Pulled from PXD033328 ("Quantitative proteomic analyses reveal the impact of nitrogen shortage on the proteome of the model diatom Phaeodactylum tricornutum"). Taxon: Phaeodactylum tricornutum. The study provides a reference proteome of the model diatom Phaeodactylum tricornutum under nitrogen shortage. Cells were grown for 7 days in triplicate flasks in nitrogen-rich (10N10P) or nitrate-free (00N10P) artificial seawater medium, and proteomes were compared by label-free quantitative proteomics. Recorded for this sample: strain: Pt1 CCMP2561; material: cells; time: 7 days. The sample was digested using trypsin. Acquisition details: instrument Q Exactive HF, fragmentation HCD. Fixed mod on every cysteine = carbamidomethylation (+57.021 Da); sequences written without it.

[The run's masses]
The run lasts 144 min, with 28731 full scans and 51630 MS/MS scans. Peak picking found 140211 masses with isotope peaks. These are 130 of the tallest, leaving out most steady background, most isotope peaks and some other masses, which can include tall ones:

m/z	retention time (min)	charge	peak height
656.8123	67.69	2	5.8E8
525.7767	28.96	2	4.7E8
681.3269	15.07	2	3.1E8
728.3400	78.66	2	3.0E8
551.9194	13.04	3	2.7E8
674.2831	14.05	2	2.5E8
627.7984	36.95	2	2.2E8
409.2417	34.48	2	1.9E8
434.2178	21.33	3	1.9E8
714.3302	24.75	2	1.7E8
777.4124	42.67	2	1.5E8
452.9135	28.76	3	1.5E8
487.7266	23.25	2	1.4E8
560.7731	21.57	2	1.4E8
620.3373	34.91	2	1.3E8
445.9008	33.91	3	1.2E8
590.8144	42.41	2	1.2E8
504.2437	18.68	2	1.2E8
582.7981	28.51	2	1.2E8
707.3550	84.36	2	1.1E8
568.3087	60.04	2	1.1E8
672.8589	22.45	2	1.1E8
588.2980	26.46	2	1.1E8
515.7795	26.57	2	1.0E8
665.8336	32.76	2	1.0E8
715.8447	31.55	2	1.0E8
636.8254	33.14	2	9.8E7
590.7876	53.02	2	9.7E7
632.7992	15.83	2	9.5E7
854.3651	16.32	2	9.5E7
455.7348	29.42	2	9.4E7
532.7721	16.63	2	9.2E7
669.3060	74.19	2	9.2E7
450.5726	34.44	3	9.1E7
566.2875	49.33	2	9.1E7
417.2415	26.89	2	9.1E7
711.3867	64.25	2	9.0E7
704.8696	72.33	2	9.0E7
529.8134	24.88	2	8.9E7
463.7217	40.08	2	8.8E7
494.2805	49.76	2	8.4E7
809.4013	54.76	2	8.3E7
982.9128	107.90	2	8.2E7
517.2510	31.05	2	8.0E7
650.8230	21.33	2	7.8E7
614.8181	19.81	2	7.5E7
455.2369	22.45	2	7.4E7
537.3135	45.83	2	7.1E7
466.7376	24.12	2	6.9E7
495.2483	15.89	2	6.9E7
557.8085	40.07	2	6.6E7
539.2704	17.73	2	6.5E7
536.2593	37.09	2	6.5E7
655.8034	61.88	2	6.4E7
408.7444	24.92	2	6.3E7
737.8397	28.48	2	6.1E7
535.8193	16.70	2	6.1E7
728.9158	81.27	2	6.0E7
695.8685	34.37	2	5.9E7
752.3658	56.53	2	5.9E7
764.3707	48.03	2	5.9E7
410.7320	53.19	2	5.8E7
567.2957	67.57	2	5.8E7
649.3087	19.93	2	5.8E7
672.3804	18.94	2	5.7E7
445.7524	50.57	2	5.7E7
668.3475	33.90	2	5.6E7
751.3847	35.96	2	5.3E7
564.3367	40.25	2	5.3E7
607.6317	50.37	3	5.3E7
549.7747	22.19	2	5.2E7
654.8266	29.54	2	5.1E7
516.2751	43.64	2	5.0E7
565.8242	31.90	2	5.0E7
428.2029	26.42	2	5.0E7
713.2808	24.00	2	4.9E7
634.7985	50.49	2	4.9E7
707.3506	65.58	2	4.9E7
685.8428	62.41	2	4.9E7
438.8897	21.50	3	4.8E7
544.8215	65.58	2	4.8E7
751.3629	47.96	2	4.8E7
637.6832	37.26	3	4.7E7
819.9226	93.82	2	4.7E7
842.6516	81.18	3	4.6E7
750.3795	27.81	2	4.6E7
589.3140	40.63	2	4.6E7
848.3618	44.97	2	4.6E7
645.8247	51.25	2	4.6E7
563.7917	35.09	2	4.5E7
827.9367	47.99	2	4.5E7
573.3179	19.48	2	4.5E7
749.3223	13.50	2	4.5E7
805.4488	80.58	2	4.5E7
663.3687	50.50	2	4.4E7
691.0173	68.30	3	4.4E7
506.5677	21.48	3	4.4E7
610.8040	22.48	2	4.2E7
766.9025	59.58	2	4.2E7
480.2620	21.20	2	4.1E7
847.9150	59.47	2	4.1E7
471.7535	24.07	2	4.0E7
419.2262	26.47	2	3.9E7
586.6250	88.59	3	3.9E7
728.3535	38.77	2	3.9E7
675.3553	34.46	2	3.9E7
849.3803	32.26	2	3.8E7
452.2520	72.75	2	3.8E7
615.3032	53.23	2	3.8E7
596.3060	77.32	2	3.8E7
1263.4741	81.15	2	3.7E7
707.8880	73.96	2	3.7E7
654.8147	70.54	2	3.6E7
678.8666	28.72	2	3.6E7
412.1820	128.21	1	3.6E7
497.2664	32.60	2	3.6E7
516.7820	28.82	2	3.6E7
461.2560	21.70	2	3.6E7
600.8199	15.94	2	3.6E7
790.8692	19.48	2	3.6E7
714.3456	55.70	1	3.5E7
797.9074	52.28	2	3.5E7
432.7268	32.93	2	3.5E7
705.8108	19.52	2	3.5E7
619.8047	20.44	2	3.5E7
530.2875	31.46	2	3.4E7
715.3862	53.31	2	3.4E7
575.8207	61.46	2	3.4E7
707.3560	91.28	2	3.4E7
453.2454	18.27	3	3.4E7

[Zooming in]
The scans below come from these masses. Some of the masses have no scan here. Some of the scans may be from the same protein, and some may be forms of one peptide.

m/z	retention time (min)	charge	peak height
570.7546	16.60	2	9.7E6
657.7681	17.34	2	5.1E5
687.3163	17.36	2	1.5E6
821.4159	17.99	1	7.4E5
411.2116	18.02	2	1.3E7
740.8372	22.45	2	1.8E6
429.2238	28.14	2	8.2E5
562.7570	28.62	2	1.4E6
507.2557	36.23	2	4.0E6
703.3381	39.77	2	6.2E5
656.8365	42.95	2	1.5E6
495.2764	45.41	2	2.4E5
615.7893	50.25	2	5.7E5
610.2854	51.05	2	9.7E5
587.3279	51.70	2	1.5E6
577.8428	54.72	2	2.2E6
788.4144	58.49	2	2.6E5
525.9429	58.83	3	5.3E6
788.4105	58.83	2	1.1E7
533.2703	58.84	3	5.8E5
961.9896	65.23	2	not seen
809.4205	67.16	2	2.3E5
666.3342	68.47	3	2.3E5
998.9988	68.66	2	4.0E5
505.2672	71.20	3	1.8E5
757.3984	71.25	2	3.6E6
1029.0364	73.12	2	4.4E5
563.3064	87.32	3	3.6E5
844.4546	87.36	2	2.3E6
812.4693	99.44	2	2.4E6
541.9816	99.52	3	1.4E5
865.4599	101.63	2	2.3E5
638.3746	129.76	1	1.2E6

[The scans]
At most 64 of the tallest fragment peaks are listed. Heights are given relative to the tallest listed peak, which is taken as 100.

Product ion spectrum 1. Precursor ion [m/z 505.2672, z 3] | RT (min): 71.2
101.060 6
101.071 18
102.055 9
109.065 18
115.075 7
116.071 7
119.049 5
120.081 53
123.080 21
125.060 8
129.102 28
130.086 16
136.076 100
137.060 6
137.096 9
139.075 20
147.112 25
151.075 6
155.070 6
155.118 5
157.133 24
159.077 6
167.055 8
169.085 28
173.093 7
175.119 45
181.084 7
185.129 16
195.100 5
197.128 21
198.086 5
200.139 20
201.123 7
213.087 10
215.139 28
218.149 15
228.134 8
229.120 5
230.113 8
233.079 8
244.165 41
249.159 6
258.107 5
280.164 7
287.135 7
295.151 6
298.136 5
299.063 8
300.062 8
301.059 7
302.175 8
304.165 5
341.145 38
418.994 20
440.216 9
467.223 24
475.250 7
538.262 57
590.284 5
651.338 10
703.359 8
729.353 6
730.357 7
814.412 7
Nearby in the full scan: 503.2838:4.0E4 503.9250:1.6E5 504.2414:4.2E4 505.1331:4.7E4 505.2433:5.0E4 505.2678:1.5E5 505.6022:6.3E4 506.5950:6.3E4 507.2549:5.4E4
Peptide matches: {"LALTTAEYLAYER": "firm"}
From: Vacuolar proton pump subunit B (PHATRDRAFT_24978, B7FQQ8)
Interpreted peaks: immonium Y at 136.076 | y4 at 538.262 | y1 at 175.119 | y3 at 467.223 | a2 at 157.133 | b2 at 185.129 | y5 at 651.338 | immonium E at 102.055 | y2-NH3 at 287.135 | y6 at 814.412 | y2 at 304.165

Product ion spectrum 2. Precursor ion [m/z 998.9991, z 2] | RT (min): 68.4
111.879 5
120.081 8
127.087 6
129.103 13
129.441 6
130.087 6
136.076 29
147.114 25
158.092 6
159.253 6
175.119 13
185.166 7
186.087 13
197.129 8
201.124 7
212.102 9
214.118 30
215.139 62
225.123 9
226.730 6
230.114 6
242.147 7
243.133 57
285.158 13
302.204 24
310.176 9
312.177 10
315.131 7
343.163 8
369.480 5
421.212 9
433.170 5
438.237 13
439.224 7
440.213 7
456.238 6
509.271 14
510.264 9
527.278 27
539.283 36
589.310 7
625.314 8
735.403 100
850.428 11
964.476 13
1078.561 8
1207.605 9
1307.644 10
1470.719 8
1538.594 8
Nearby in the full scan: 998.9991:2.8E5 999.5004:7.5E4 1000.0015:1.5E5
Peptide matches: {"ELVNAYTELNDPVTQYK": "firm"}
From: Lysine--tRNA ligase (PHATRDRAFT_42289, B7GAE4)
Interpreted peaks: y6 at 735.403 | a2 at 215.139 | b2 at 243.133 | y4 at 539.283 | internal VN at 214.118 | immonium Y at 136.076 | b5 at 527.278 | y1 at 147.114 | b5-H2O at 509.271 | internal NA at 186.087 | internal VNA at 285.158 | y1-H2O at 129.103 | y3 at 438.237 | y8 at 964.476 | y7 at 850.428 | y11 at 1307.644 | internal TQ-H2O at 212.102 | y2 at 310.176 | y3-NH3 at 421.212 | b5-NH3 at 510.264 | b2-H2O at 225.123 | internal LND at 343.163 | y12 at 1470.719 | internal PV at 197.129 | internal VT at 201.124 | b4-NH3 at 439.224 | internal LNDP at 440.213 | internal NA-CO at 158.092 | b4 at 456.238 | y1-NH3 at 130.087 | internal TQ at 230.114

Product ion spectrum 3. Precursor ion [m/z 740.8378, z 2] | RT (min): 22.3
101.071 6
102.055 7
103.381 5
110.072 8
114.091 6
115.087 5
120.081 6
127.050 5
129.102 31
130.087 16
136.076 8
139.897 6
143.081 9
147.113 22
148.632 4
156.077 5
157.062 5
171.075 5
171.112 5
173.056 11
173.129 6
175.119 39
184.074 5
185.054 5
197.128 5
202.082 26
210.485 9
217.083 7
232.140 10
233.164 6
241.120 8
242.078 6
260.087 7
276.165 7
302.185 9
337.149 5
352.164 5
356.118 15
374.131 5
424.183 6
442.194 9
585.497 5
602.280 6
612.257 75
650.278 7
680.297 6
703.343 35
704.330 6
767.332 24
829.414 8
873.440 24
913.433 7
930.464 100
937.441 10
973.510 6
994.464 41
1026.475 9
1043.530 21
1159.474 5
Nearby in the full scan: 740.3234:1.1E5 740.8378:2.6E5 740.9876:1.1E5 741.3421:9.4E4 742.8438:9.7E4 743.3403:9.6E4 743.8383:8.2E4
Peptide matches: {"GDSNLGGITNM[Oxidation]ETR": "firm"}
From: Lysine--tRNA ligase (PHATRDRAFT_42289, B7GAE4)
Interpreted peaks: y9-CH4SO at 930.464 | y9 at 994.464 | y1 at 175.119 | y6 at 767.332 | y8-CH4SO at 873.440 | b4-H2O at 356.118 | b2 at 173.056 | y8 at 937.441 | y2 at 276.165 | immonium E at 102.055 | b3 at 260.087 | b3-H2O at 242.078 | b4 at 374.131

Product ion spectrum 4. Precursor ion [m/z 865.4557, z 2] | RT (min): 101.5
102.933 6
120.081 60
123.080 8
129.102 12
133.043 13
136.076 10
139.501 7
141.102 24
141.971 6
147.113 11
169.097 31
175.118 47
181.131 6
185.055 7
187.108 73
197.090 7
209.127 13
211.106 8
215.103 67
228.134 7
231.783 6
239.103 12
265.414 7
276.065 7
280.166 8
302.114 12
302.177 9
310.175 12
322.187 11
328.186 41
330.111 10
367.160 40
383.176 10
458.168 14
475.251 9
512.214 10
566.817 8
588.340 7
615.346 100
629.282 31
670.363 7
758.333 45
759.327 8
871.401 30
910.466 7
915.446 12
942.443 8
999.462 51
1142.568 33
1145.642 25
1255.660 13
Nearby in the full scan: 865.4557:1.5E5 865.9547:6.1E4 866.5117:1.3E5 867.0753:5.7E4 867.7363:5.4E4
Peptide matches: {"[Acetyl]-TALFLNLANDPTIER": "good"}
From: Vacuolar proton pump subunit B (PHATRDRAFT_24978, B7FQQ8)
Interpreted peaks: y5 at 615.346 | a2 at 187.108 | b2 at 215.103 | immonium F at 120.081 | y1 at 175.118 | b3 at 328.186 | y10 at 1142.568 | y11 at 1255.660 | y8 at 915.446 | b3-H2O at 310.175 | b4 at 475.251 | b2-H2O at 197.090 | b5 at 588.340 | internal LN at 228.134

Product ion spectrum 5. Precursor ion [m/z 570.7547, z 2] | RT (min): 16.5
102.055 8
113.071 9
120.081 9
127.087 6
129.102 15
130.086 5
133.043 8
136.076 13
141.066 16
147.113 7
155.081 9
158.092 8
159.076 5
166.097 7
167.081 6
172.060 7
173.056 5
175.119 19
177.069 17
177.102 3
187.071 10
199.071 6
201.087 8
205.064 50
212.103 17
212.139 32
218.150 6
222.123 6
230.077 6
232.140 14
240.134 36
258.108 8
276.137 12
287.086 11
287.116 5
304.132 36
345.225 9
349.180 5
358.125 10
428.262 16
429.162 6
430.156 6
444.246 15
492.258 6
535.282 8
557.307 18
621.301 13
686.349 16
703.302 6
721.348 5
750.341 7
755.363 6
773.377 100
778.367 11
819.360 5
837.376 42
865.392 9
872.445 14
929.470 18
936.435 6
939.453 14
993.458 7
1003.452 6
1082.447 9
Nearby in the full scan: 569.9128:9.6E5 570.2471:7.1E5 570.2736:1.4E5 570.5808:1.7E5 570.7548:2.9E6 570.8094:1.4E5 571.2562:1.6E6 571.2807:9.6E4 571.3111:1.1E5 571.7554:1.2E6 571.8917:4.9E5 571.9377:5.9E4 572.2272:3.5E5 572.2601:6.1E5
Peptide matches: {"M[Oxidation]GVSEEM[Oxidation]LGR": "firm"}
From: Vacuolar proton pump subunit B (PHATRDRAFT_24978, B7FQQ8)
Interpreted peaks: y7-CH4SO at 773.377 | b2 at 205.064 | y7 at 837.376 | b3-CH4SO at 240.134 | b3 at 304.132 | y1 at 175.119 | y9-CH4SO at 929.470 | y5-CH4SO at 557.307 | a2 at 177.069 | y4-CH4SO at 428.262 | y6-CH4SO at 686.349 | b2-CH4SO at 141.066 | y8-CH4SO at 872.445 | y2 at 232.140 | y5 at 621.301 | a3 at 276.137 | y3 at 345.225 | y1-NH3 at 158.092 | immonium E at 102.055 | y9 at 993.458 | y6 at 750.341 | y4 at 492.258 | y8 at 936.435 | y7-H2O at 819.360

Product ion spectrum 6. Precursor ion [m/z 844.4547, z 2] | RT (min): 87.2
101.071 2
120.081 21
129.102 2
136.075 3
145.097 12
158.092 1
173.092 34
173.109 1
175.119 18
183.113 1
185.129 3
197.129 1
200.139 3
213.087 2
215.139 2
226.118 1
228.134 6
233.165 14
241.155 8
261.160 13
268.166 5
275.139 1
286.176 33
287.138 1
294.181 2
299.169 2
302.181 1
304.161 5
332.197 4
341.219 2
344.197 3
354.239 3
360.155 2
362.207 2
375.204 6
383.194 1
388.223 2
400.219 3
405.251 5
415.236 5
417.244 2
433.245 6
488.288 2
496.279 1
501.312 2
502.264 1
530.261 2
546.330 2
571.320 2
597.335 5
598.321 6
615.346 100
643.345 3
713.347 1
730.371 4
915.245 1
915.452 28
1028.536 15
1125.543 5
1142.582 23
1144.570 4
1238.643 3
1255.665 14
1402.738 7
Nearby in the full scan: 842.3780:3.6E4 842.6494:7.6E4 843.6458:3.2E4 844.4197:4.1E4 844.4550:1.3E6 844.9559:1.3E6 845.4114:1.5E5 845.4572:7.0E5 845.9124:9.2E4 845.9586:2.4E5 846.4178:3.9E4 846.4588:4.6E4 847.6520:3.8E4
Compared with scan 4, the neutral mass is about 42.00 Da lighter. Shared peaks include that scan's y1, y5, y8, y10 and y11. Shifted by that mass: scan 4's b3 to 286.176, b4 to 433.245, b5 to 546.330.
Peptide matches: {"TALFLNLANDPTIER": "firm"}
From: Vacuolar proton pump subunit B (PHATRDRAFT_24978, B7FQQ8)
Interpreted peaks: y5 at 615.346 | b2 at 173.092 | b3 at 286.176 | y8 at 915.452 | y10 at 1142.582 | immonium F at 120.081 | y1 at 175.119 | y9 at 1028.536 | y11 at 1255.665 | internal LF-CO at 233.165 | internal LF at 261.160 | a2 at 145.097 | y12 at 1402.738 | y5-NH3 at 598.321 | internal LN at 228.134 | b4 at 433.245 | internal FLN at 375.204 | b3-H2O at 268.166 | y2 at 304.161 | y5-H2O at 597.335 | a4 at 405.251 | b4-H2O at 415.236 | y10-NH3 at 1125.543 | internal ALF at 332.197 | y6 at 730.371 | b6-NH3 at 643.345 | internal LN-CO at 200.139 | y11-NH3 at 1238.643 | internal AL at 185.129 | y3-NH3 at 400.219 | b5 at 546.330 | internal LFLN at 488.288 | internal LNL at 341.219 | internal NLA at 299.169 | internal DP at 213.087 | internal TI at 215.139 | y3 at 417.244 | y6-NH3 at 713.347 | y2-NH3 at 287.138 | y1-NH3 at 158.092 | internal TI-H2O at 197.129

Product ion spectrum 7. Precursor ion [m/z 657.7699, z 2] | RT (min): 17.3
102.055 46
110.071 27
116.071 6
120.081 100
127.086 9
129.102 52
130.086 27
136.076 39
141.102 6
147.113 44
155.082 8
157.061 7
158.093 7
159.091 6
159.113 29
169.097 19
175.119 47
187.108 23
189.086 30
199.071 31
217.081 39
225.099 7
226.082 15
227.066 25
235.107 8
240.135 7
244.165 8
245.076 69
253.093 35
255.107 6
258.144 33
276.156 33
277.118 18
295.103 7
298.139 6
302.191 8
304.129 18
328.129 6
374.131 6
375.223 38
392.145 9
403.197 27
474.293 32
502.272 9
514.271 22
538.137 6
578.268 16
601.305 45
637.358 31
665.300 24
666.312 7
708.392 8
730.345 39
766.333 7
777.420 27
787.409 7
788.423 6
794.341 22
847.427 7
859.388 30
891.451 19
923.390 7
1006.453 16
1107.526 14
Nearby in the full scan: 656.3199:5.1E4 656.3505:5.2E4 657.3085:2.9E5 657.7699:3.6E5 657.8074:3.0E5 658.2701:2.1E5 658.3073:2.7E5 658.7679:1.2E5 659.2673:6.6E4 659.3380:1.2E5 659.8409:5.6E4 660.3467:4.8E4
Peptide matches: {"[Acetyl]-SDFEESGAM[Oxidation]QR": "fair"}
From: Vacuolar proton pump subunit B (PHATRDRAFT_24978, B7FQQ8), if the peptide is right
Interpreted peaks: immonium F at 120.081 | b2 at 245.076 | y1 at 175.119 | a1 at 102.055 | y6-CH4SO at 601.305 | a2 at 217.081 | y7-CH4SO at 730.345 | y8-CH4SO at 859.388 | b2-H2O at 227.066 | y6 at 665.300 | y7 at 794.341 | y5-CH4SO at 514.271 | y9-CH4SO at 1006.453 | y5 at 578.268 | b3 at 392.145 | y1-NH3 at 158.093 | y8 at 923.390 | b3-H2O at 374.131

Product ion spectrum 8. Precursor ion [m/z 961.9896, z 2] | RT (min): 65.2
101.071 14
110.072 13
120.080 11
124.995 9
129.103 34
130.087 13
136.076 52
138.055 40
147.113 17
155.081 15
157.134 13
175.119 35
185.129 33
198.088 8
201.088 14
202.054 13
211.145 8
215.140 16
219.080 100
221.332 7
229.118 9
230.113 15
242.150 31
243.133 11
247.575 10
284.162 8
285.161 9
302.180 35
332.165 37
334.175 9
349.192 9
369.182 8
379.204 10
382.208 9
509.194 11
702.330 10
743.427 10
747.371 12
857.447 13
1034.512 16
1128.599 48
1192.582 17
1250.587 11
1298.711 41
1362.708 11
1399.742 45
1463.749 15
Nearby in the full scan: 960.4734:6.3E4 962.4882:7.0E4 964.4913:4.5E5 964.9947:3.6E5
Peptide matches: {"AM[Oxidation]IQTGISAIDVM[Oxidation]NSIAR": "good"}
From: Vacuolar proton pump subunit B (PHATRDRAFT_24978, B7FQQ8)
Interpreted peaks: b2 at 219.080 | y11-CH4SO at 1128.599 | y13-CH4SO at 1298.711 | b3 at 332.165 | y1 at 175.119 | y11 at 1192.582 | y9 at 1034.512 | b2-CH4SO at 155.081 | y14 at 1463.749 | immonium Q at 101.071 | y8-CH4SO at 857.447 | y13 at 1362.708

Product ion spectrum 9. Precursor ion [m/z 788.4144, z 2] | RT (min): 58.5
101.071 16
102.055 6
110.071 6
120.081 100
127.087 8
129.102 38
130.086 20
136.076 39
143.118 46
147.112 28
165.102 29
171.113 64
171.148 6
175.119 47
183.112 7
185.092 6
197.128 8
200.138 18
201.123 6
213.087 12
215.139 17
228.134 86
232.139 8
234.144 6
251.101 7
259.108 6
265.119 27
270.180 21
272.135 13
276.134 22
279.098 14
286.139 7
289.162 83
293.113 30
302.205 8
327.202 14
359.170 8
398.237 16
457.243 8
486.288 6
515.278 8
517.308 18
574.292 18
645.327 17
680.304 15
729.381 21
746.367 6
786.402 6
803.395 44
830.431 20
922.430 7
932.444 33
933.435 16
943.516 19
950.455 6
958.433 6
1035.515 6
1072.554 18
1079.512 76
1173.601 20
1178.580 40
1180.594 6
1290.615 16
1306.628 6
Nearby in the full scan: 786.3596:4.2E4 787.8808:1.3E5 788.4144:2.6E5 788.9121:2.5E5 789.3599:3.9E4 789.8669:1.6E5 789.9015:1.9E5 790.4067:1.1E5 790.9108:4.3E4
Peptide matches: {"AVVQVFEGTAGIDNR": "good"}
From: Vacuolar proton pump subunit B (PHATRDRAFT_24978, B7FQQ8)
Interpreted peaks: immonium F at 120.081 | internal VQ at 228.134 | y2 at 289.162 | y10 at 1079.512 | b2 at 171.113 | y1 at 175.119 | a2 at 143.118 | y8 at 803.395 | y11 at 1178.580 | y9 at 932.444 | b3 at 270.180 | b8 at 830.431 | internal VQ-CO at 200.138 | y5 at 574.292 | y6 at 645.327 | b4 at 398.237 | immonium Q at 101.071 | internal VVQ at 327.202 | y2-NH3 at 272.135 | internal GID at 286.139 | y7 at 746.367 | immonium E at 102.055 | y12 at 1306.628

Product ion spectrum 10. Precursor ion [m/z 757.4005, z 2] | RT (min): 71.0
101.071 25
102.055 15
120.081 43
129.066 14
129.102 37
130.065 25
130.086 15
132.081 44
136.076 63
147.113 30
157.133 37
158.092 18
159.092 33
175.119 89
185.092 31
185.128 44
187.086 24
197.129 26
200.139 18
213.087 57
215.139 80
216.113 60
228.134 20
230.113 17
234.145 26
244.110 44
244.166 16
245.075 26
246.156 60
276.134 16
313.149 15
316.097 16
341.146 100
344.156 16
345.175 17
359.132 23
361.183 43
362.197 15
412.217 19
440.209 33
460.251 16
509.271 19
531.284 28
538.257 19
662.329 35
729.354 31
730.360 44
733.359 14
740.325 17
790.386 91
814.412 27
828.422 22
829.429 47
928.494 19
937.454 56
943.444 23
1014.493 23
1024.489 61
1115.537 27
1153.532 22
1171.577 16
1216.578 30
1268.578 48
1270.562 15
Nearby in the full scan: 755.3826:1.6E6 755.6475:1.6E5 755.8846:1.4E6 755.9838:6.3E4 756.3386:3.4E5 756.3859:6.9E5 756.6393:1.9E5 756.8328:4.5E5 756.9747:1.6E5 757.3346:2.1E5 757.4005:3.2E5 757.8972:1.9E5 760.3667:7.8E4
The same neutral mass as scan 1, at another charge and at about the same time. Recurring here: scan 1's b2, y1, y4 and y6.
Peptide matches: {"LALTTAEYLAYER": "firm"}
From: Vacuolar proton pump subunit B (PHATRDRAFT_24978, B7FQQ8)
Interpreted peaks: y1 at 175.119 | immonium Y at 136.076 | b2 at 185.128 | a2 at 157.133 | y10 at 1216.578 | y6 at 814.412 | y9 at 1115.537 | y8 at 1014.493 | y7 at 943.444 | y4 at 538.257 | y1-NH3 at 158.092 | immonium E at 102.055

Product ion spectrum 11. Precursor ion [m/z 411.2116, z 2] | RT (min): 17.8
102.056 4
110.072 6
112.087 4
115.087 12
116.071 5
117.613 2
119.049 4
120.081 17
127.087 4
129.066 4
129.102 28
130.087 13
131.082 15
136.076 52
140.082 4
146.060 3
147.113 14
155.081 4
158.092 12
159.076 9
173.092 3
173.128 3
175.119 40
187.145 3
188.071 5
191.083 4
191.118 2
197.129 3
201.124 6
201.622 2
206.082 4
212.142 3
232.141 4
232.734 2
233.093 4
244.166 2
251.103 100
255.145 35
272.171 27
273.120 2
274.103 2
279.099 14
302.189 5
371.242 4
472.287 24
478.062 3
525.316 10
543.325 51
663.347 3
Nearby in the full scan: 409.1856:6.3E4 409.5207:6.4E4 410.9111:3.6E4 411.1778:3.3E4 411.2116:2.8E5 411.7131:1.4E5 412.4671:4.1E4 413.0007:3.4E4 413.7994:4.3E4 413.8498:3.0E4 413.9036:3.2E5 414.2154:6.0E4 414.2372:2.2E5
Peptide matches: {"DYATVPR": "good"}
From: Vacuolar proton pump subunit B (PHATRDRAFT_24978, B7FQQ8)
Interpreted peaks: a2 at 251.103 | immonium Y at 136.076 | y5 at 543.325 | y1 at 175.119 | y2-NH3 at 255.145 | y2 at 272.171 | y4 at 472.287 | b2 at 279.099 | y1-NH3 at 158.092 | y5-H2O at 525.316 | internal TV at 201.124 | y3 at 371.242 | internal AT-H2O at 155.081 | immonium R-NH3 at 112.087 | internal TV-CO at 173.128 | internal AT at 173.092 | internal VP at 197.129

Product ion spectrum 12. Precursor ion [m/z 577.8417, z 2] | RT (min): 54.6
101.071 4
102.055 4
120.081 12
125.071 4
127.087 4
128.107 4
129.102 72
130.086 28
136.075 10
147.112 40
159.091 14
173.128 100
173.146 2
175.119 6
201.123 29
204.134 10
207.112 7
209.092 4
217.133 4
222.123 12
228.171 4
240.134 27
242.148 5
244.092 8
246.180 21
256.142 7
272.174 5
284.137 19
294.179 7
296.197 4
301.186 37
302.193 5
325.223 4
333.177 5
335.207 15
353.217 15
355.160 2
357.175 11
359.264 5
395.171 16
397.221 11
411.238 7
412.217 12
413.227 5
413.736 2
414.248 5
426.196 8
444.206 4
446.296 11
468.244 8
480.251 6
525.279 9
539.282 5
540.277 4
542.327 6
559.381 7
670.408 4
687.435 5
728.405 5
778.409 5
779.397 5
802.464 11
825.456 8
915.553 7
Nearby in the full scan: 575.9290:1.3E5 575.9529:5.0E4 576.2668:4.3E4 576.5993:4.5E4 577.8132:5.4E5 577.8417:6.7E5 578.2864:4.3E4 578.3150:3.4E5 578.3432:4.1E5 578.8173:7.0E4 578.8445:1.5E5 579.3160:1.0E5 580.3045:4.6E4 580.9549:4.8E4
Peptide matches: {"[Gln->pyro-Glu]-QKLDQLSIVK": "firm"}
From: Vacuolar proton pump subunit B (PHATRDRAFT_24978, B7FQQ8)
Interpreted peaks: y1-H2O at 129.102 | y1 at 147.112 | y1-NH3 at 130.086 | b2 at 240.134 | y2 at 246.180 | b3-H2O at 335.207 | b3 at 353.217 | b2-H2O at 222.123 | internal LDQ at 357.175 | y4 at 446.296 | y7 at 802.464 | b4 at 468.244 | y5 at 559.381 | y8 at 915.553 | b7-H2O at 778.409 | b7-NH3 at 779.397 | y6 at 687.435 | y3 at 359.264 | immonium Q at 101.071 | internal DQLS at 444.206 | a3 at 325.223 | y6-NH3 at 670.408 | y2-H2O at 228.171

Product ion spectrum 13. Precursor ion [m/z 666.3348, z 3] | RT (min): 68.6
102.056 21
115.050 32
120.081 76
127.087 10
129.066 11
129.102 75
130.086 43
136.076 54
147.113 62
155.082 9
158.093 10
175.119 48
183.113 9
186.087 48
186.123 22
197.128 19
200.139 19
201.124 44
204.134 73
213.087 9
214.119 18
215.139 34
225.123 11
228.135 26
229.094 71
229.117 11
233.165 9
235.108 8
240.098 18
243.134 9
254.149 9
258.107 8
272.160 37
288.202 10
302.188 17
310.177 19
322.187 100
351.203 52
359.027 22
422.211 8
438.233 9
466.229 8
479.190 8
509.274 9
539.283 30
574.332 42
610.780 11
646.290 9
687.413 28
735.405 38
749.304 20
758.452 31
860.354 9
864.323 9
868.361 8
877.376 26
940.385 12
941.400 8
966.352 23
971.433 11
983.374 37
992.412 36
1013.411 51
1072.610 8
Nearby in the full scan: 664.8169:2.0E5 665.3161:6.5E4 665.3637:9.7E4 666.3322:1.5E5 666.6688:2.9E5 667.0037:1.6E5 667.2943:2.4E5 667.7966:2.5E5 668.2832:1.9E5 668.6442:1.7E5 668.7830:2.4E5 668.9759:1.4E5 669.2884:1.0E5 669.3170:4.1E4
Same neutral mass as scan 2, at another charge and at about the same time. Recurring here: that scan's b2, y1, y2, y3, y4 and y6.
Peptide matches: {"ELVNAYTELNDPVTQYK": "good"}
From: Lysine--tRNA ligase (PHATRDRAFT_42289, B7GAE4)
Interpreted peaks: y1-H2O at 129.102 | y1 at 147.113 | immonium Y at 136.076 | y1-NH3 at 130.086 | y6 at 735.405 | a2 at 215.139 | y4 at 539.283 | a1 at 102.056 | y2 at 310.177 | b2-H2O at 225.123 | b2 at 243.134 | y3 at 438.233 | b5-H2O at 509.274

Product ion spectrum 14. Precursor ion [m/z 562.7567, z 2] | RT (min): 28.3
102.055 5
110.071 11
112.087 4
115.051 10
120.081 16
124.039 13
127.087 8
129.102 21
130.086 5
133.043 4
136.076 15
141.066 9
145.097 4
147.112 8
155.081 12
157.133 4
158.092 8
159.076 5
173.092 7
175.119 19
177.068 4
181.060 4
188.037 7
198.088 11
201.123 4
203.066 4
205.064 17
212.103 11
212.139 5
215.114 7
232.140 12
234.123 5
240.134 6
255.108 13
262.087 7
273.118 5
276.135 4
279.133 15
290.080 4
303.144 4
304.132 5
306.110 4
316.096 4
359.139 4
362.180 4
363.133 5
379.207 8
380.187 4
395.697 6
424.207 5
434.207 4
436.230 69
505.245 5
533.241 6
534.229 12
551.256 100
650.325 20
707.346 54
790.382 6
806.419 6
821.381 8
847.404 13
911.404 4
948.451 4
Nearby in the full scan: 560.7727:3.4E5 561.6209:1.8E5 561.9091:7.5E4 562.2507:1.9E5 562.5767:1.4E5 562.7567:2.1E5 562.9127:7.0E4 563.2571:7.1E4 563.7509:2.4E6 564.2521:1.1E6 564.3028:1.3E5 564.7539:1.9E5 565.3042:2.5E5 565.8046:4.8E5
Relative to scan 5, this peptide measures about 16.00 Da lighter. Shared peaks include that scan's b2, b3, y1 and y2. Moved by the same mass: that scan's y7 to 821.381.
Peptide matches: {"M[Oxidation]GVSEEMLGR": "good"}
From: Vacuolar proton pump subunit B (PHATRDRAFT_24978, B7FQQ8)
Interpreted peaks: y1 at 175.119 | b2 at 205.064 | y2 at 232.140 | b2-CH4SO at 141.066 | y1-NH3 at 158.092 | y7 at 821.381 | y2-NH3 at 215.114 | b3-CH4SO at 240.134 | immonium E at 102.055 | b3 at 304.132 | a3 at 276.135 | immonium R-NH3 at 112.087 | a2 at 177.068

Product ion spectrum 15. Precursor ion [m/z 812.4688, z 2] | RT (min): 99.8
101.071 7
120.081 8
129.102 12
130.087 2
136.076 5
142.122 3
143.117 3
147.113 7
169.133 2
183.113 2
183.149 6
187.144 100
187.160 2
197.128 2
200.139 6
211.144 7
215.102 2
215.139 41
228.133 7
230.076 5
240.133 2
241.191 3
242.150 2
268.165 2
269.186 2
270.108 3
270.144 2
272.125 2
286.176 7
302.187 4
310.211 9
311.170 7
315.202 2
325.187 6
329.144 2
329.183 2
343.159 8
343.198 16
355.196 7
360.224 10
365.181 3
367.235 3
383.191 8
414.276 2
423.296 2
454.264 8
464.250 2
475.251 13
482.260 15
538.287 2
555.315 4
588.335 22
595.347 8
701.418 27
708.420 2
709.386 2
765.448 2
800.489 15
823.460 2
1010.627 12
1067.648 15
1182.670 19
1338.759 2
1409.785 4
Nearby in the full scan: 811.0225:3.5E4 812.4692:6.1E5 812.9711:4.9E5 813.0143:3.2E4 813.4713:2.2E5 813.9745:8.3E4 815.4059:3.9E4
Peptide matches: {"TIAGVN[Deamidated]GPLVILDNVK": "firm"}
From: Vacuolar proton pump subunit B (PHATRDRAFT_24978, B7FQQ8)
Interpreted peaks: a2 at 187.144 | b2 at 215.139 | y6 at 701.418 | y5 at 588.335 | y11 at 1182.670 | b4 at 343.198 | y10 at 1067.648 | y7 at 800.489 | y4 at 475.251 | y9 at 1010.627 | y1-H2O at 129.102 | y3 at 360.224 | internal PLV at 310.211 | internal N[Deamidated]GPL at 383.191 | internal LDN at 343.159 | b3 at 286.176 | internal PL at 211.144 | internal AGV at 228.133 | y1 at 147.113 | b4-H2O at 325.187 | internal PL-CO at 183.149 | internal DN at 230.076 | y14 at 1409.785 | internal GPLV at 367.235 | internal N[Deamidated]GP at 270.108 | b3-H2O at 268.165 | y13 at 1338.759 | a4 at 315.202 | internal GVN[Deamidated] at 272.125 | internal PLVI at 423.296 | b2-H2O at 197.128 | internal VN[Deamidated] at 215.102 | internal DNV at 329.144 | internal IAG at 242.150 | y1-NH3 at 130.087

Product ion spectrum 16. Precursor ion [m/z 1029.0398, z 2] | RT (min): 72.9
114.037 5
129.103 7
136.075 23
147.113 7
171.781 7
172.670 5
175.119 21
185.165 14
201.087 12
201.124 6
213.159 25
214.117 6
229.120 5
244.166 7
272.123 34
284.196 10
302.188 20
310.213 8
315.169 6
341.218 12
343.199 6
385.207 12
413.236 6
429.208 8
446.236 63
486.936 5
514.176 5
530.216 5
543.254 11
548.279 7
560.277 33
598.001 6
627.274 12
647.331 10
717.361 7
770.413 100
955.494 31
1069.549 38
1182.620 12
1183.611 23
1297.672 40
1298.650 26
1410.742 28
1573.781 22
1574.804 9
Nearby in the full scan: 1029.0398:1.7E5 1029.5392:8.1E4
Peptide matches: {"VLAEAYLDINGQPINPSSR": "firm"}
From: Vacuolar proton pump subunit B (PHATRDRAFT_24978, B7FQQ8)
Interpreted peaks: y7 at 770.413 | y4 at 446.236 | y10 at 1069.549 | internal AEA at 272.123 | y5 at 560.277 | y9 at 955.494 | y13 at 1410.742 | b2 at 213.159 | immonium Y at 136.075 | y14 at 1573.781 | y1 at 175.119 | a2 at 185.165 | y11 at 1182.620 | internal LAEA at 385.207 | internal AE at 201.087 | y5-NH3 at 543.254 | b6 at 647.331 | b3 at 284.196 | y4-NH3 at 429.208 | b4 at 413.236

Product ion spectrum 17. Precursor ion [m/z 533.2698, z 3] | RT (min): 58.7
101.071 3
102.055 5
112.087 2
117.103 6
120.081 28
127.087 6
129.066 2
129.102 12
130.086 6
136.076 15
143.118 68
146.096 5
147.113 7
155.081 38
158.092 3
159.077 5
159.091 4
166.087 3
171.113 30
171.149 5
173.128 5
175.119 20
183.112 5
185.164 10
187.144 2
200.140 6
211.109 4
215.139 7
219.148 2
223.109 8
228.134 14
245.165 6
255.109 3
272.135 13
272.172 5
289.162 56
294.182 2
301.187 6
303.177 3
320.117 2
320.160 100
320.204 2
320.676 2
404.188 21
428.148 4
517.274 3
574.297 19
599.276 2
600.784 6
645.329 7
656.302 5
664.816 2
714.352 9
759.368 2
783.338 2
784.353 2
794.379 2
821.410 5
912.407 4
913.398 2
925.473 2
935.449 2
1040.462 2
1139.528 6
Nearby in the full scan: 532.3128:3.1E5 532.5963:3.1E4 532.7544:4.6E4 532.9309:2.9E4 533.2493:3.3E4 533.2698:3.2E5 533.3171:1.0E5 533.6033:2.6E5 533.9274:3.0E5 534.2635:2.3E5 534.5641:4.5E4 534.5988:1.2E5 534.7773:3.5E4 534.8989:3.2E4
Relative to scan 9, this peptide measures about 21.97 Da heavier. Recurring here: that scan's b2, y1, y2, y5 and y6.
Peptide matches: {"AVVQVFEGTAGIDNR and a sodium ion in place of a proton (+21.982 Da), position not fixed by the fragments": "good"}
From: Vacuolar proton pump subunit B (PHATRDRAFT_24978, B7FQQ8)
Interpreted peaks: a2 at 143.118 | y2 at 289.162 | b2 at 171.113 | immonium F at 120.081 | y3 at 404.188 | y1 at 175.119 | y5 at 574.297 | internal VQ at 228.134 | y2-NH3 at 272.135 | y13^2+ at 714.352 | y6 at 645.329 | internal VQ-CO at 200.140 | y11^2+ at 600.784 | y12-NH3^2+ at 656.302 | internal GT at 159.077 | y1-NH3 at 158.092 | immonium Q at 101.071 | y4 at 517.274 | y12^2+ at 664.816 | immonium R-NH3 at 112.087 | internal AG at 129.066 | b9-H2O at 935.449

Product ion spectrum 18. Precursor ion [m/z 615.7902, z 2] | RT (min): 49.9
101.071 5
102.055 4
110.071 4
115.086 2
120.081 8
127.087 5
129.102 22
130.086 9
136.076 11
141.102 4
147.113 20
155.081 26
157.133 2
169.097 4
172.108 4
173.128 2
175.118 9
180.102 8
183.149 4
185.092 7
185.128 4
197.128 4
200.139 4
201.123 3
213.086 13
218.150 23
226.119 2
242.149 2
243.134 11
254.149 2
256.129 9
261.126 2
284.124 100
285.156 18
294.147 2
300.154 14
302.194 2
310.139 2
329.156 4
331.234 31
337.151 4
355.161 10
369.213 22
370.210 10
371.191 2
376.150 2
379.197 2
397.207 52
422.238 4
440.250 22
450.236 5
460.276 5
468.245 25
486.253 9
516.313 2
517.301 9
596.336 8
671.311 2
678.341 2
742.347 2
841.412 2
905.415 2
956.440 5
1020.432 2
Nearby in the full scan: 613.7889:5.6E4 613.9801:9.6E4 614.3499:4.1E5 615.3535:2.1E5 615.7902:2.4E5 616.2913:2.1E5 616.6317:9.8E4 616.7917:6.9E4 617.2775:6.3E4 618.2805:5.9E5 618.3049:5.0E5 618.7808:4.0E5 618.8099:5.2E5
Peptide matches: {"LPDYATEFM[Oxidation]K": "good"}
From: Lysine--tRNA ligase (PHATRDRAFT_42289, B7GAE4)
Interpreted peaks: y1-H2O at 129.102 | y1 at 147.113 | immonium Y at 136.076 | y1-NH3 at 130.086 | immonium F at 120.081 | y8-CH4SO at 956.440 | a2 at 183.149 | immonium E at 102.055 | y8 at 1020.432 | y7-CH4SO at 841.412 | y7 at 905.415 | y2 at 294.147 | y5 at 671.311 | y6 at 742.347

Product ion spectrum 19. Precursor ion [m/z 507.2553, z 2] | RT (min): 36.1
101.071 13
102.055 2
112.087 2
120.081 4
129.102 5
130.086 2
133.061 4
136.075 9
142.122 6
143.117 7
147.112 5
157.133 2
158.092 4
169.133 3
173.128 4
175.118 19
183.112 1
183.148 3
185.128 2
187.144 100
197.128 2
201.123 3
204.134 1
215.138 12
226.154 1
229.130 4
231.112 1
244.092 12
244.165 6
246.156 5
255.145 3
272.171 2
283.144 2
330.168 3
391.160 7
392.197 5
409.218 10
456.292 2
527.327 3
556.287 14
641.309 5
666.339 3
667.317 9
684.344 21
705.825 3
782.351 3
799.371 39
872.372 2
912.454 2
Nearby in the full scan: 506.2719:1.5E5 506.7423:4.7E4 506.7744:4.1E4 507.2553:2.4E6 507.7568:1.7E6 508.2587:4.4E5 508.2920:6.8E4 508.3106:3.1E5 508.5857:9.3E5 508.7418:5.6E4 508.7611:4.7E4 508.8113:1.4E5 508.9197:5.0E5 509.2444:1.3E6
Peptide matches: {"TLDQFYAR": "firm"}
From: Vacuolar proton pump subunit B (PHATRDRAFT_24978, B7FQQ8)
Interpreted peaks: a2 at 187.144 | y6 at 799.371 | y5 at 684.344 | y1 at 175.118 | y4 at 556.287 | immonium Q at 101.071 | internal DQ at 244.092 | b2 at 215.138 | y3 at 409.218 | y5-NH3 at 667.317 | immonium Y at 136.075 | internal DQF at 391.160 | y2 at 246.156 | y2-NH3 at 229.130 | immonium F at 120.081 | y1-NH3 at 158.092 | y6-NH3 at 782.351 | b3 at 330.168 | b2-H2O at 197.128 | y7 at 912.454 | immonium R-NH3 at 112.087

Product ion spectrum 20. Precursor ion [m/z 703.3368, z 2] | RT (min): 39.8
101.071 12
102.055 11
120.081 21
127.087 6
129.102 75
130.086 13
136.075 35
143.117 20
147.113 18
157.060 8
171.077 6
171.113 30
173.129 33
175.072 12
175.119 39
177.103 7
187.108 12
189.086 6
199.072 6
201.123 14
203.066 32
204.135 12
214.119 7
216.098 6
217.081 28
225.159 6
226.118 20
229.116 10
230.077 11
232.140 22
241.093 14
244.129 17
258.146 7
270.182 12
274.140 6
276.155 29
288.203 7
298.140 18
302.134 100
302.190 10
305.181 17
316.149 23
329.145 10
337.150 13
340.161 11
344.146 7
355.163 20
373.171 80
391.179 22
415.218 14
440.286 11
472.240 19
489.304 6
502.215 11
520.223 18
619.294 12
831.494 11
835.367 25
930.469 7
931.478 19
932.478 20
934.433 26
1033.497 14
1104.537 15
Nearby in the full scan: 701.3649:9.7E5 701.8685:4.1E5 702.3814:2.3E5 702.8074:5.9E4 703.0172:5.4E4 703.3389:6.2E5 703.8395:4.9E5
Peptide matches: {"SDVAVVSEVEDKE": "firm"}
From: Lysine--tRNA ligase (PHATRDRAFT_42289, B7GAE4)
Interpreted peaks: b3 at 302.134 | b4 at 373.171 | b2 at 203.066 | y2 at 276.155 | y8 at 934.433 | y7 at 835.367 | internal VSE at 316.149 | y3 at 391.179 | b4-H2O at 355.163 | b5 at 472.240 | internal VSE-H2O at 298.140 | y4 at 520.223 | y10 at 1104.537 | y9 at 1033.497 | internal VVSE at 415.218 | a2 at 175.072 | y5 at 619.294 | internal VAV at 270.182 | immonium E at 102.055 | y4-H2O at 502.215 | internal VED at 344.146 | y2-H2O at 258.146 | a3 at 274.140

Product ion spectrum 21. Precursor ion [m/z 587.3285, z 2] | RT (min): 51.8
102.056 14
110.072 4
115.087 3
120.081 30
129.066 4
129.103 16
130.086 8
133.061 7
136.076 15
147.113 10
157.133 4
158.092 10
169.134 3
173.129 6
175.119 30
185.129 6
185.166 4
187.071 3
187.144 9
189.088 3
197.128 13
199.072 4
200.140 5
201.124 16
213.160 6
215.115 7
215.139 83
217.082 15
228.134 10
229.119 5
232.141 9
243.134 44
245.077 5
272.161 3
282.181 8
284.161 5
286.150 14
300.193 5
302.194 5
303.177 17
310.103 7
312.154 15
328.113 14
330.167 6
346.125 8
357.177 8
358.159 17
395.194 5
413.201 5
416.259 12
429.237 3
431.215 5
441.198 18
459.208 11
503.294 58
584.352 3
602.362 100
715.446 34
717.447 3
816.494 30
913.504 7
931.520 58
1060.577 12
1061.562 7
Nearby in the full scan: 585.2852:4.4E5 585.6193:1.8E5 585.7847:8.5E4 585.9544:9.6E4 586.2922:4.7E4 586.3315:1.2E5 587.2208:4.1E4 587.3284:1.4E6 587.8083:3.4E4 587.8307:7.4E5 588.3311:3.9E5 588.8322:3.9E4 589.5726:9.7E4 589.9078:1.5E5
Peptide matches: {"LEDTIVSIAGR": "firm"}
From: Lysine--tRNA ligase (PHATRDRAFT_42289, B7GAE4)
Interpreted peaks: y6 at 602.362 | a2 at 215.139 | y5 at 503.294 | y9 at 931.520 | b2 at 243.134 | y7 at 715.446 | y1 at 175.119 | y8 at 816.494 | b4-H2O at 441.198 | y3 at 303.177 | b3 at 358.159 | internal SI at 201.124 | internal DT at 217.082 | internal EDT-H2O at 328.113 | immonium E at 102.056 | y3-NH3 at 286.150 | y4 at 416.259 | b4 at 459.208 | y1-NH3 at 158.092 | y2 at 232.141 | internal EDT at 346.125 | internal IVS-H2O at 282.181 | y9-H2O at 913.504 | y2-NH3 at 215.115 | internal IV at 213.160 | a3 at 330.167 | internal IA at 185.129 | internal SI-CO at 173.129 | internal ED at 245.077 | a4 at 431.215 | internal IVS at 300.193 | internal IV-CO at 185.166 | internal DT-H2O at 199.072 | internal AG at 129.066 | internal IA-CO at 157.133 | internal DT-CO at 189.088 | internal SIA at 272.161 | internal DTIV at 429.237 | y6-H2O at 584.352

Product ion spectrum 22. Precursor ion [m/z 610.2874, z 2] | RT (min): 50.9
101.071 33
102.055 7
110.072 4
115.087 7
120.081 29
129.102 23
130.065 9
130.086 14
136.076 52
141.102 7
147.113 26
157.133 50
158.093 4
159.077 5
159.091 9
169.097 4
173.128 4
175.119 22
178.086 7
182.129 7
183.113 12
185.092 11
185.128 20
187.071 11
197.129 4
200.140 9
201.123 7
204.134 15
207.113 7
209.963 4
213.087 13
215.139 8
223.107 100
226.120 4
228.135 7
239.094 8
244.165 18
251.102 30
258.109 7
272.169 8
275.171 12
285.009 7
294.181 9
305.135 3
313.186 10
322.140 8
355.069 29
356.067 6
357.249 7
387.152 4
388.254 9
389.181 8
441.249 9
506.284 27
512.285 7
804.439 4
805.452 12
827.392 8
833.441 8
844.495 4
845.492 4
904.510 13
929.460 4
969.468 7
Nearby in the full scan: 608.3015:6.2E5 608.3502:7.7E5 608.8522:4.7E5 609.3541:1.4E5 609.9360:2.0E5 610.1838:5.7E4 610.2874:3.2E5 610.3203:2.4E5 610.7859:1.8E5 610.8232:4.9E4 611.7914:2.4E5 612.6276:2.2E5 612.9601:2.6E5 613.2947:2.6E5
Peptide matches: {"SYAAGEEAFFK": "firm"}
From: Lysine--tRNA ligase (PHATRDRAFT_42289, B7GAE4)
Interpreted peaks: a2 at 223.107 | immonium Y at 136.076 | b2 at 251.102 | immonium F at 120.081 | y1 at 147.113 | y1-H2O at 129.102 | y1-NH3 at 130.086 | y3 at 441.249 | y2 at 294.181 | y7 at 827.392 | b3 at 322.140 | y9 at 969.468 | y4 at 512.285 | internal AGE at 258.109 | immonium E at 102.055 | internal AGEE at 387.152

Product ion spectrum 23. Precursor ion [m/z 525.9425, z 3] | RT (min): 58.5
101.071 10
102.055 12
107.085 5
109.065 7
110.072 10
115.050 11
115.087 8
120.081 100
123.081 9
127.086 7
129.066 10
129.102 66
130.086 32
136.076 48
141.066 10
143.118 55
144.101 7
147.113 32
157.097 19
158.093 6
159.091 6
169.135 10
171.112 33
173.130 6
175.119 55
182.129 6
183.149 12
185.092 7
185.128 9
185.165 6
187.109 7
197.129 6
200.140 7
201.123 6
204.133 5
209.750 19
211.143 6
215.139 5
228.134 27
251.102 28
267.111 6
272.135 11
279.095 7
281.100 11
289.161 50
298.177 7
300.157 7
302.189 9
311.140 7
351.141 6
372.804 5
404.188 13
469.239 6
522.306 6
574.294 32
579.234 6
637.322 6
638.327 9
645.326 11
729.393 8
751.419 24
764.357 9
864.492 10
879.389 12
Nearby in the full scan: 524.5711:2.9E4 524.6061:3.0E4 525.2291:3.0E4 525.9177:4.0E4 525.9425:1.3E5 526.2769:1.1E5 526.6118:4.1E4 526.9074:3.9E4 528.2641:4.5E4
Same neutral mass as scan 9, at another charge and at about the same time. Recurring here: that scan's b2, y1, y2, y5 and y6.
Peptide matches: {"AVVQVFEGTAGIDNR": "good"}
From: Vacuolar proton pump subunit B (PHATRDRAFT_24978, B7FQQ8)
Interpreted peaks: immonium F at 120.081 | y1 at 175.119 | a2 at 143.118 | y2 at 289.161 | b2 at 171.112 | y5 at 574.294 | y3 at 404.188 | immonium E at 102.055 | y2-NH3 at 272.135 | y6 at 645.326 | immonium Q at 101.071 | y1-NH3 at 158.093 | y13^3+ at 469.239

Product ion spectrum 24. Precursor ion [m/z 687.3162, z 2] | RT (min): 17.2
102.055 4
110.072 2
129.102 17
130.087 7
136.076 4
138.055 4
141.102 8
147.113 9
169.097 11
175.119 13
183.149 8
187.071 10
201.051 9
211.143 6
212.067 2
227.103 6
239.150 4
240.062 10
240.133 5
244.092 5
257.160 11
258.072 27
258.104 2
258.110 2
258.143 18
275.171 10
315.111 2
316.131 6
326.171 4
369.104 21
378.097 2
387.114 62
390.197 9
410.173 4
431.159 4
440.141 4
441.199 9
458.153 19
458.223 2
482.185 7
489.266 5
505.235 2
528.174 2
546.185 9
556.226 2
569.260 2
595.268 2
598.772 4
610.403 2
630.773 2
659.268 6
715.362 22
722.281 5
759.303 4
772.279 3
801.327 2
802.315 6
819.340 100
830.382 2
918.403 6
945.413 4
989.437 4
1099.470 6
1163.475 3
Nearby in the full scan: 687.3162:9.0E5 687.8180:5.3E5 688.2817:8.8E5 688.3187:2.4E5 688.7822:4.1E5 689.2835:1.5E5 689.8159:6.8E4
Peptide matches: {"LPAM[Oxidation]DDPEVDQK": "firm"}
From: Lysine--tRNA ligase (PHATRDRAFT_42289, B7GAE4)
Interpreted peaks: y6 at 715.362 | y2-NH3 at 258.143 | y1-H2O at 129.102 | y2-H2O at 257.160 | y2 at 275.171 | internal PAM[Oxidation]DD at 546.185 | y1 at 147.113 | y3 at 390.197 | internal DPEV at 441.199 | a2 at 183.149 | y1-NH3 at 130.087 | b2 at 211.143 | internal PAM[Oxidation] at 316.131 | b6 at 659.268 | b10 at 1099.470 | y4 at 489.266 | internal PAM[Oxidation]D at 431.159 | y8 at 945.413 | y11-CH4SO^2+ at 598.772 | internal PEV at 326.171 | immonium E at 102.055 | y10 at 1163.475 | b6-CH4SO at 595.268 | y11^2+ at 630.773 | y7 at 830.382 | internal M[Oxidation]DD at 378.097

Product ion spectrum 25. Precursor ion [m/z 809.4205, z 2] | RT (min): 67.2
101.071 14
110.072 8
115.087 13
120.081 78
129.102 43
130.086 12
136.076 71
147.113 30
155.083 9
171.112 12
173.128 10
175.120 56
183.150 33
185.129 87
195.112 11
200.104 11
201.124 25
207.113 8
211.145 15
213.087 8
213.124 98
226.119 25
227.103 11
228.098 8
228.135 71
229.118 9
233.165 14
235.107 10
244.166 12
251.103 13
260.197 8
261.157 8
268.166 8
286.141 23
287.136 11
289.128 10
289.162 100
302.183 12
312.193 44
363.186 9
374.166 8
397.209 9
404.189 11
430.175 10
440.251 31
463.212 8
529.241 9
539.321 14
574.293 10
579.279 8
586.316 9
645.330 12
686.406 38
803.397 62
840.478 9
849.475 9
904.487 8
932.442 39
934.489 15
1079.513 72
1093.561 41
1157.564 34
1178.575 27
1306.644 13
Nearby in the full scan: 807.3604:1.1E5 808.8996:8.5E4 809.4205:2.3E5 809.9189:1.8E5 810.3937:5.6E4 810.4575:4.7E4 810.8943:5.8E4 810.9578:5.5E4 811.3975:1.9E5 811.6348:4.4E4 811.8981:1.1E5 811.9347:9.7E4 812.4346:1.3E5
Against scan 9, this peptide measures about 42.01 Da heavier. The peaks in common include that scan's y2, y5, y6, y8, y9, y10, y11 and y12. Moved by the same mass: that scan's b2 to 213.124, b3 to 312.193, b4 to 440.251.
Peptide matches: {"[Acetyl]-AVVQVFEGTAGIDNR": "good"}
From: Vacuolar proton pump subunit B (PHATRDRAFT_24978, B7FQQ8)
Interpreted peaks: y2 at 289.162 | b2 at 213.124 | a2 at 185.129 | immonium F at 120.081 | y10 at 1079.513 | internal VQ at 228.135 | y8 at 803.397 | y1 at 175.120 | b3 at 312.193 | y9 at 932.442 | b4 at 440.251 | y11 at 1178.575 | internal ID-CO at 201.124 | internal GID at 286.141 | b5 at 539.321 | immonium Q at 101.071 | y12 at 1306.644 | internal GI at 171.112 | y6 at 645.330 | y3 at 404.189 | internal GTAG at 287.136 | b2-H2O at 195.112 | y5 at 574.293 | internal ID at 229.118

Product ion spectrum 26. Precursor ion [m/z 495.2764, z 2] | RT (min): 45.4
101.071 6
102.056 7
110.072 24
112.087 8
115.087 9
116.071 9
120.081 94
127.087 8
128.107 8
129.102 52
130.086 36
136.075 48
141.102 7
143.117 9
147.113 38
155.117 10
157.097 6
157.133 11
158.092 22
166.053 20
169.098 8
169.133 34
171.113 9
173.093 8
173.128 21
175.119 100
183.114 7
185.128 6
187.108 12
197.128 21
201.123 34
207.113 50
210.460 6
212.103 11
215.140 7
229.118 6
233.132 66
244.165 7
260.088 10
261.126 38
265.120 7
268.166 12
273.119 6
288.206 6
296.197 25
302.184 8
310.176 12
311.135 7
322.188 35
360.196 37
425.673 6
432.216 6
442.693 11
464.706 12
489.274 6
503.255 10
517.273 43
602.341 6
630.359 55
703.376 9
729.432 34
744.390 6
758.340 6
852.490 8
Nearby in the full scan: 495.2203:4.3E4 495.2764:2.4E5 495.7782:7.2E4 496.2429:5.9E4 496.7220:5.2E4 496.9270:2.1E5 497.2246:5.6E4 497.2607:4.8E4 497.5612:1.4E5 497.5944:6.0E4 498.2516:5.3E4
Peptide matches: {"M[Oxidation]LVIGGLDR": "firm"}
From: Lysine--tRNA ligase (PHATRDRAFT_42289, B7GAE4)
Interpreted peaks: y1 at 175.119 | a2 at 233.132 | y6 at 630.359 | y5 at 517.273 | b2 at 261.126 | b3 at 360.196 | y7 at 729.432 | b3-CH4SO at 296.197 | y1-NH3 at 158.092 | b2-CH4SO at 197.128 | immonium R-NH3 at 112.087 | y2-NH3 at 273.119

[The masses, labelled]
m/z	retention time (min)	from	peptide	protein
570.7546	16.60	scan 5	M[Oxidation]GVSEEM[Oxidation]LGR	Vacuolar proton pump subunit B (B7FQQ8)
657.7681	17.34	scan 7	[Acetyl]-SDFEESGAM[Oxidation]QR (uncertain)	Vacuolar proton pump subunit B (B7FQQ8), if the peptide is right
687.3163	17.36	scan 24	LPAM[Oxidation]DDPEVDQK	Lysine--tRNA ligase (B7GAE4)
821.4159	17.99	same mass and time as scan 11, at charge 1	DYATVPR	Vacuolar proton pump subunit B (B7FQQ8)
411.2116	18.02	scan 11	DYATVPR	Vacuolar proton pump subunit B (B7FQQ8)
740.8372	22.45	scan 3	GDSNLGGITNM[Oxidation]ETR	Lysine--tRNA ligase (B7GAE4)
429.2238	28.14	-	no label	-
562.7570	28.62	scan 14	M[Oxidation]GVSEEMLGR	Vacuolar proton pump subunit B (B7FQQ8)
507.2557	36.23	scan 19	TLDQFYAR	Vacuolar proton pump subunit B (B7FQQ8)
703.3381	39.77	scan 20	SDVAVVSEVEDKE	Lysine--tRNA ligase (B7GAE4)
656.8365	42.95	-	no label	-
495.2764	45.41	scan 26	M[Oxidation]LVIGGLDR	Lysine--tRNA ligase (B7GAE4)
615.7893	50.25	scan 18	LPDYATEFM[Oxidation]K	Lysine--tRNA ligase (B7GAE4)
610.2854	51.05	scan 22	SYAAGEEAFFK	Lysine--tRNA ligase (B7GAE4)
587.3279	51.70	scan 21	LEDTIVSIAGR	Lysine--tRNA ligase (B7GAE4)
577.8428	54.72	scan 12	[Gln->pyro-Glu]-QKLDQLSIVK	Vacuolar proton pump subunit B (B7FQQ8)
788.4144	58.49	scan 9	AVVQVFEGTAGIDNR	Vacuolar proton pump subunit B (B7FQQ8)
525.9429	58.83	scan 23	AVVQVFEGTAGIDNR	Vacuolar proton pump subunit B (B7FQQ8)
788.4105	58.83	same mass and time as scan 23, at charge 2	AVVQVFEGTAGIDNR	Vacuolar proton pump subunit B (B7FQQ8)
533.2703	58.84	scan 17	AVVQVFEGTAGIDNR + a sodium ion in place of a proton (+21.982 Da) (site open)	Vacuolar proton pump subunit B (B7FQQ8)
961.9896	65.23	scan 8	AM[Oxidation]IQTGISAIDVM[Oxidation]NSIAR	Vacuolar proton pump subunit B (B7FQQ8)
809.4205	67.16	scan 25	[Acetyl]-AVVQVFEGTAGIDNR	Vacuolar proton pump subunit B (B7FQQ8)
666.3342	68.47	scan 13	ELVNAYTELNDPVTQYK	Lysine--tRNA ligase (B7GAE4)
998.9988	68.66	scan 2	ELVNAYTELNDPVTQYK	Lysine--tRNA ligase (B7GAE4)
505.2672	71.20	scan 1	LALTTAEYLAYER	Vacuolar proton pump subunit B (B7FQQ8)
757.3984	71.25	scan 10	LALTTAEYLAYER	Vacuolar proton pump subunit B (B7FQQ8)
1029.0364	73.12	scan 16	VLAEAYLDINGQPINPSSR	Vacuolar proton pump subunit B (B7FQQ8)
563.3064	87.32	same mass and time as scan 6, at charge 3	TALFLNLANDPTIER	Vacuolar proton pump subunit B (B7FQQ8)
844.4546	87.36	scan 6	TALFLNLANDPTIER	Vacuolar proton pump subunit B (B7FQQ8)
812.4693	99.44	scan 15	TIAGVN[Deamidated]GPLVILDNVK	Vacuolar proton pump subunit B (B7FQQ8)
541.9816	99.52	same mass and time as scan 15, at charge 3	TIAGVN[Deamidated]GPLVILDNVK	Vacuolar proton pump subunit B (B7FQQ8)
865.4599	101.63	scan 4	[Acetyl]-TALFLNLANDPTIER	Vacuolar proton pump subunit B (B7FQQ8)
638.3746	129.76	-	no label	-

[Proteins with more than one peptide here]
- Scans 1, 4, 5, 6, 8, 9, 10, 11, 12, 14, 15, 16, 17, 19, 23 and 25: 10 peptides of Vacuolar proton pump subunit B (PHATRDRAFT_24978, B7FQQ8). These scans cover residues 14-30, 35-50, 80-94, 107-116, 131-149, 154-171, 242-256, 262-274 and 484-491 of its 506 residues. Scan 7 may belong here too.
- Scans 2, 3, 13, 18, 20, 21, 22, 24 and 26: 8 peptides of Lysine--tRNA ligase (PHATRDRAFT_42289, B7GAE4). These scans cover residues 37-46, 54-64, 94-104, 151-164, 244-252, 345-356, 428-444 and 525-537 of its 537 residues.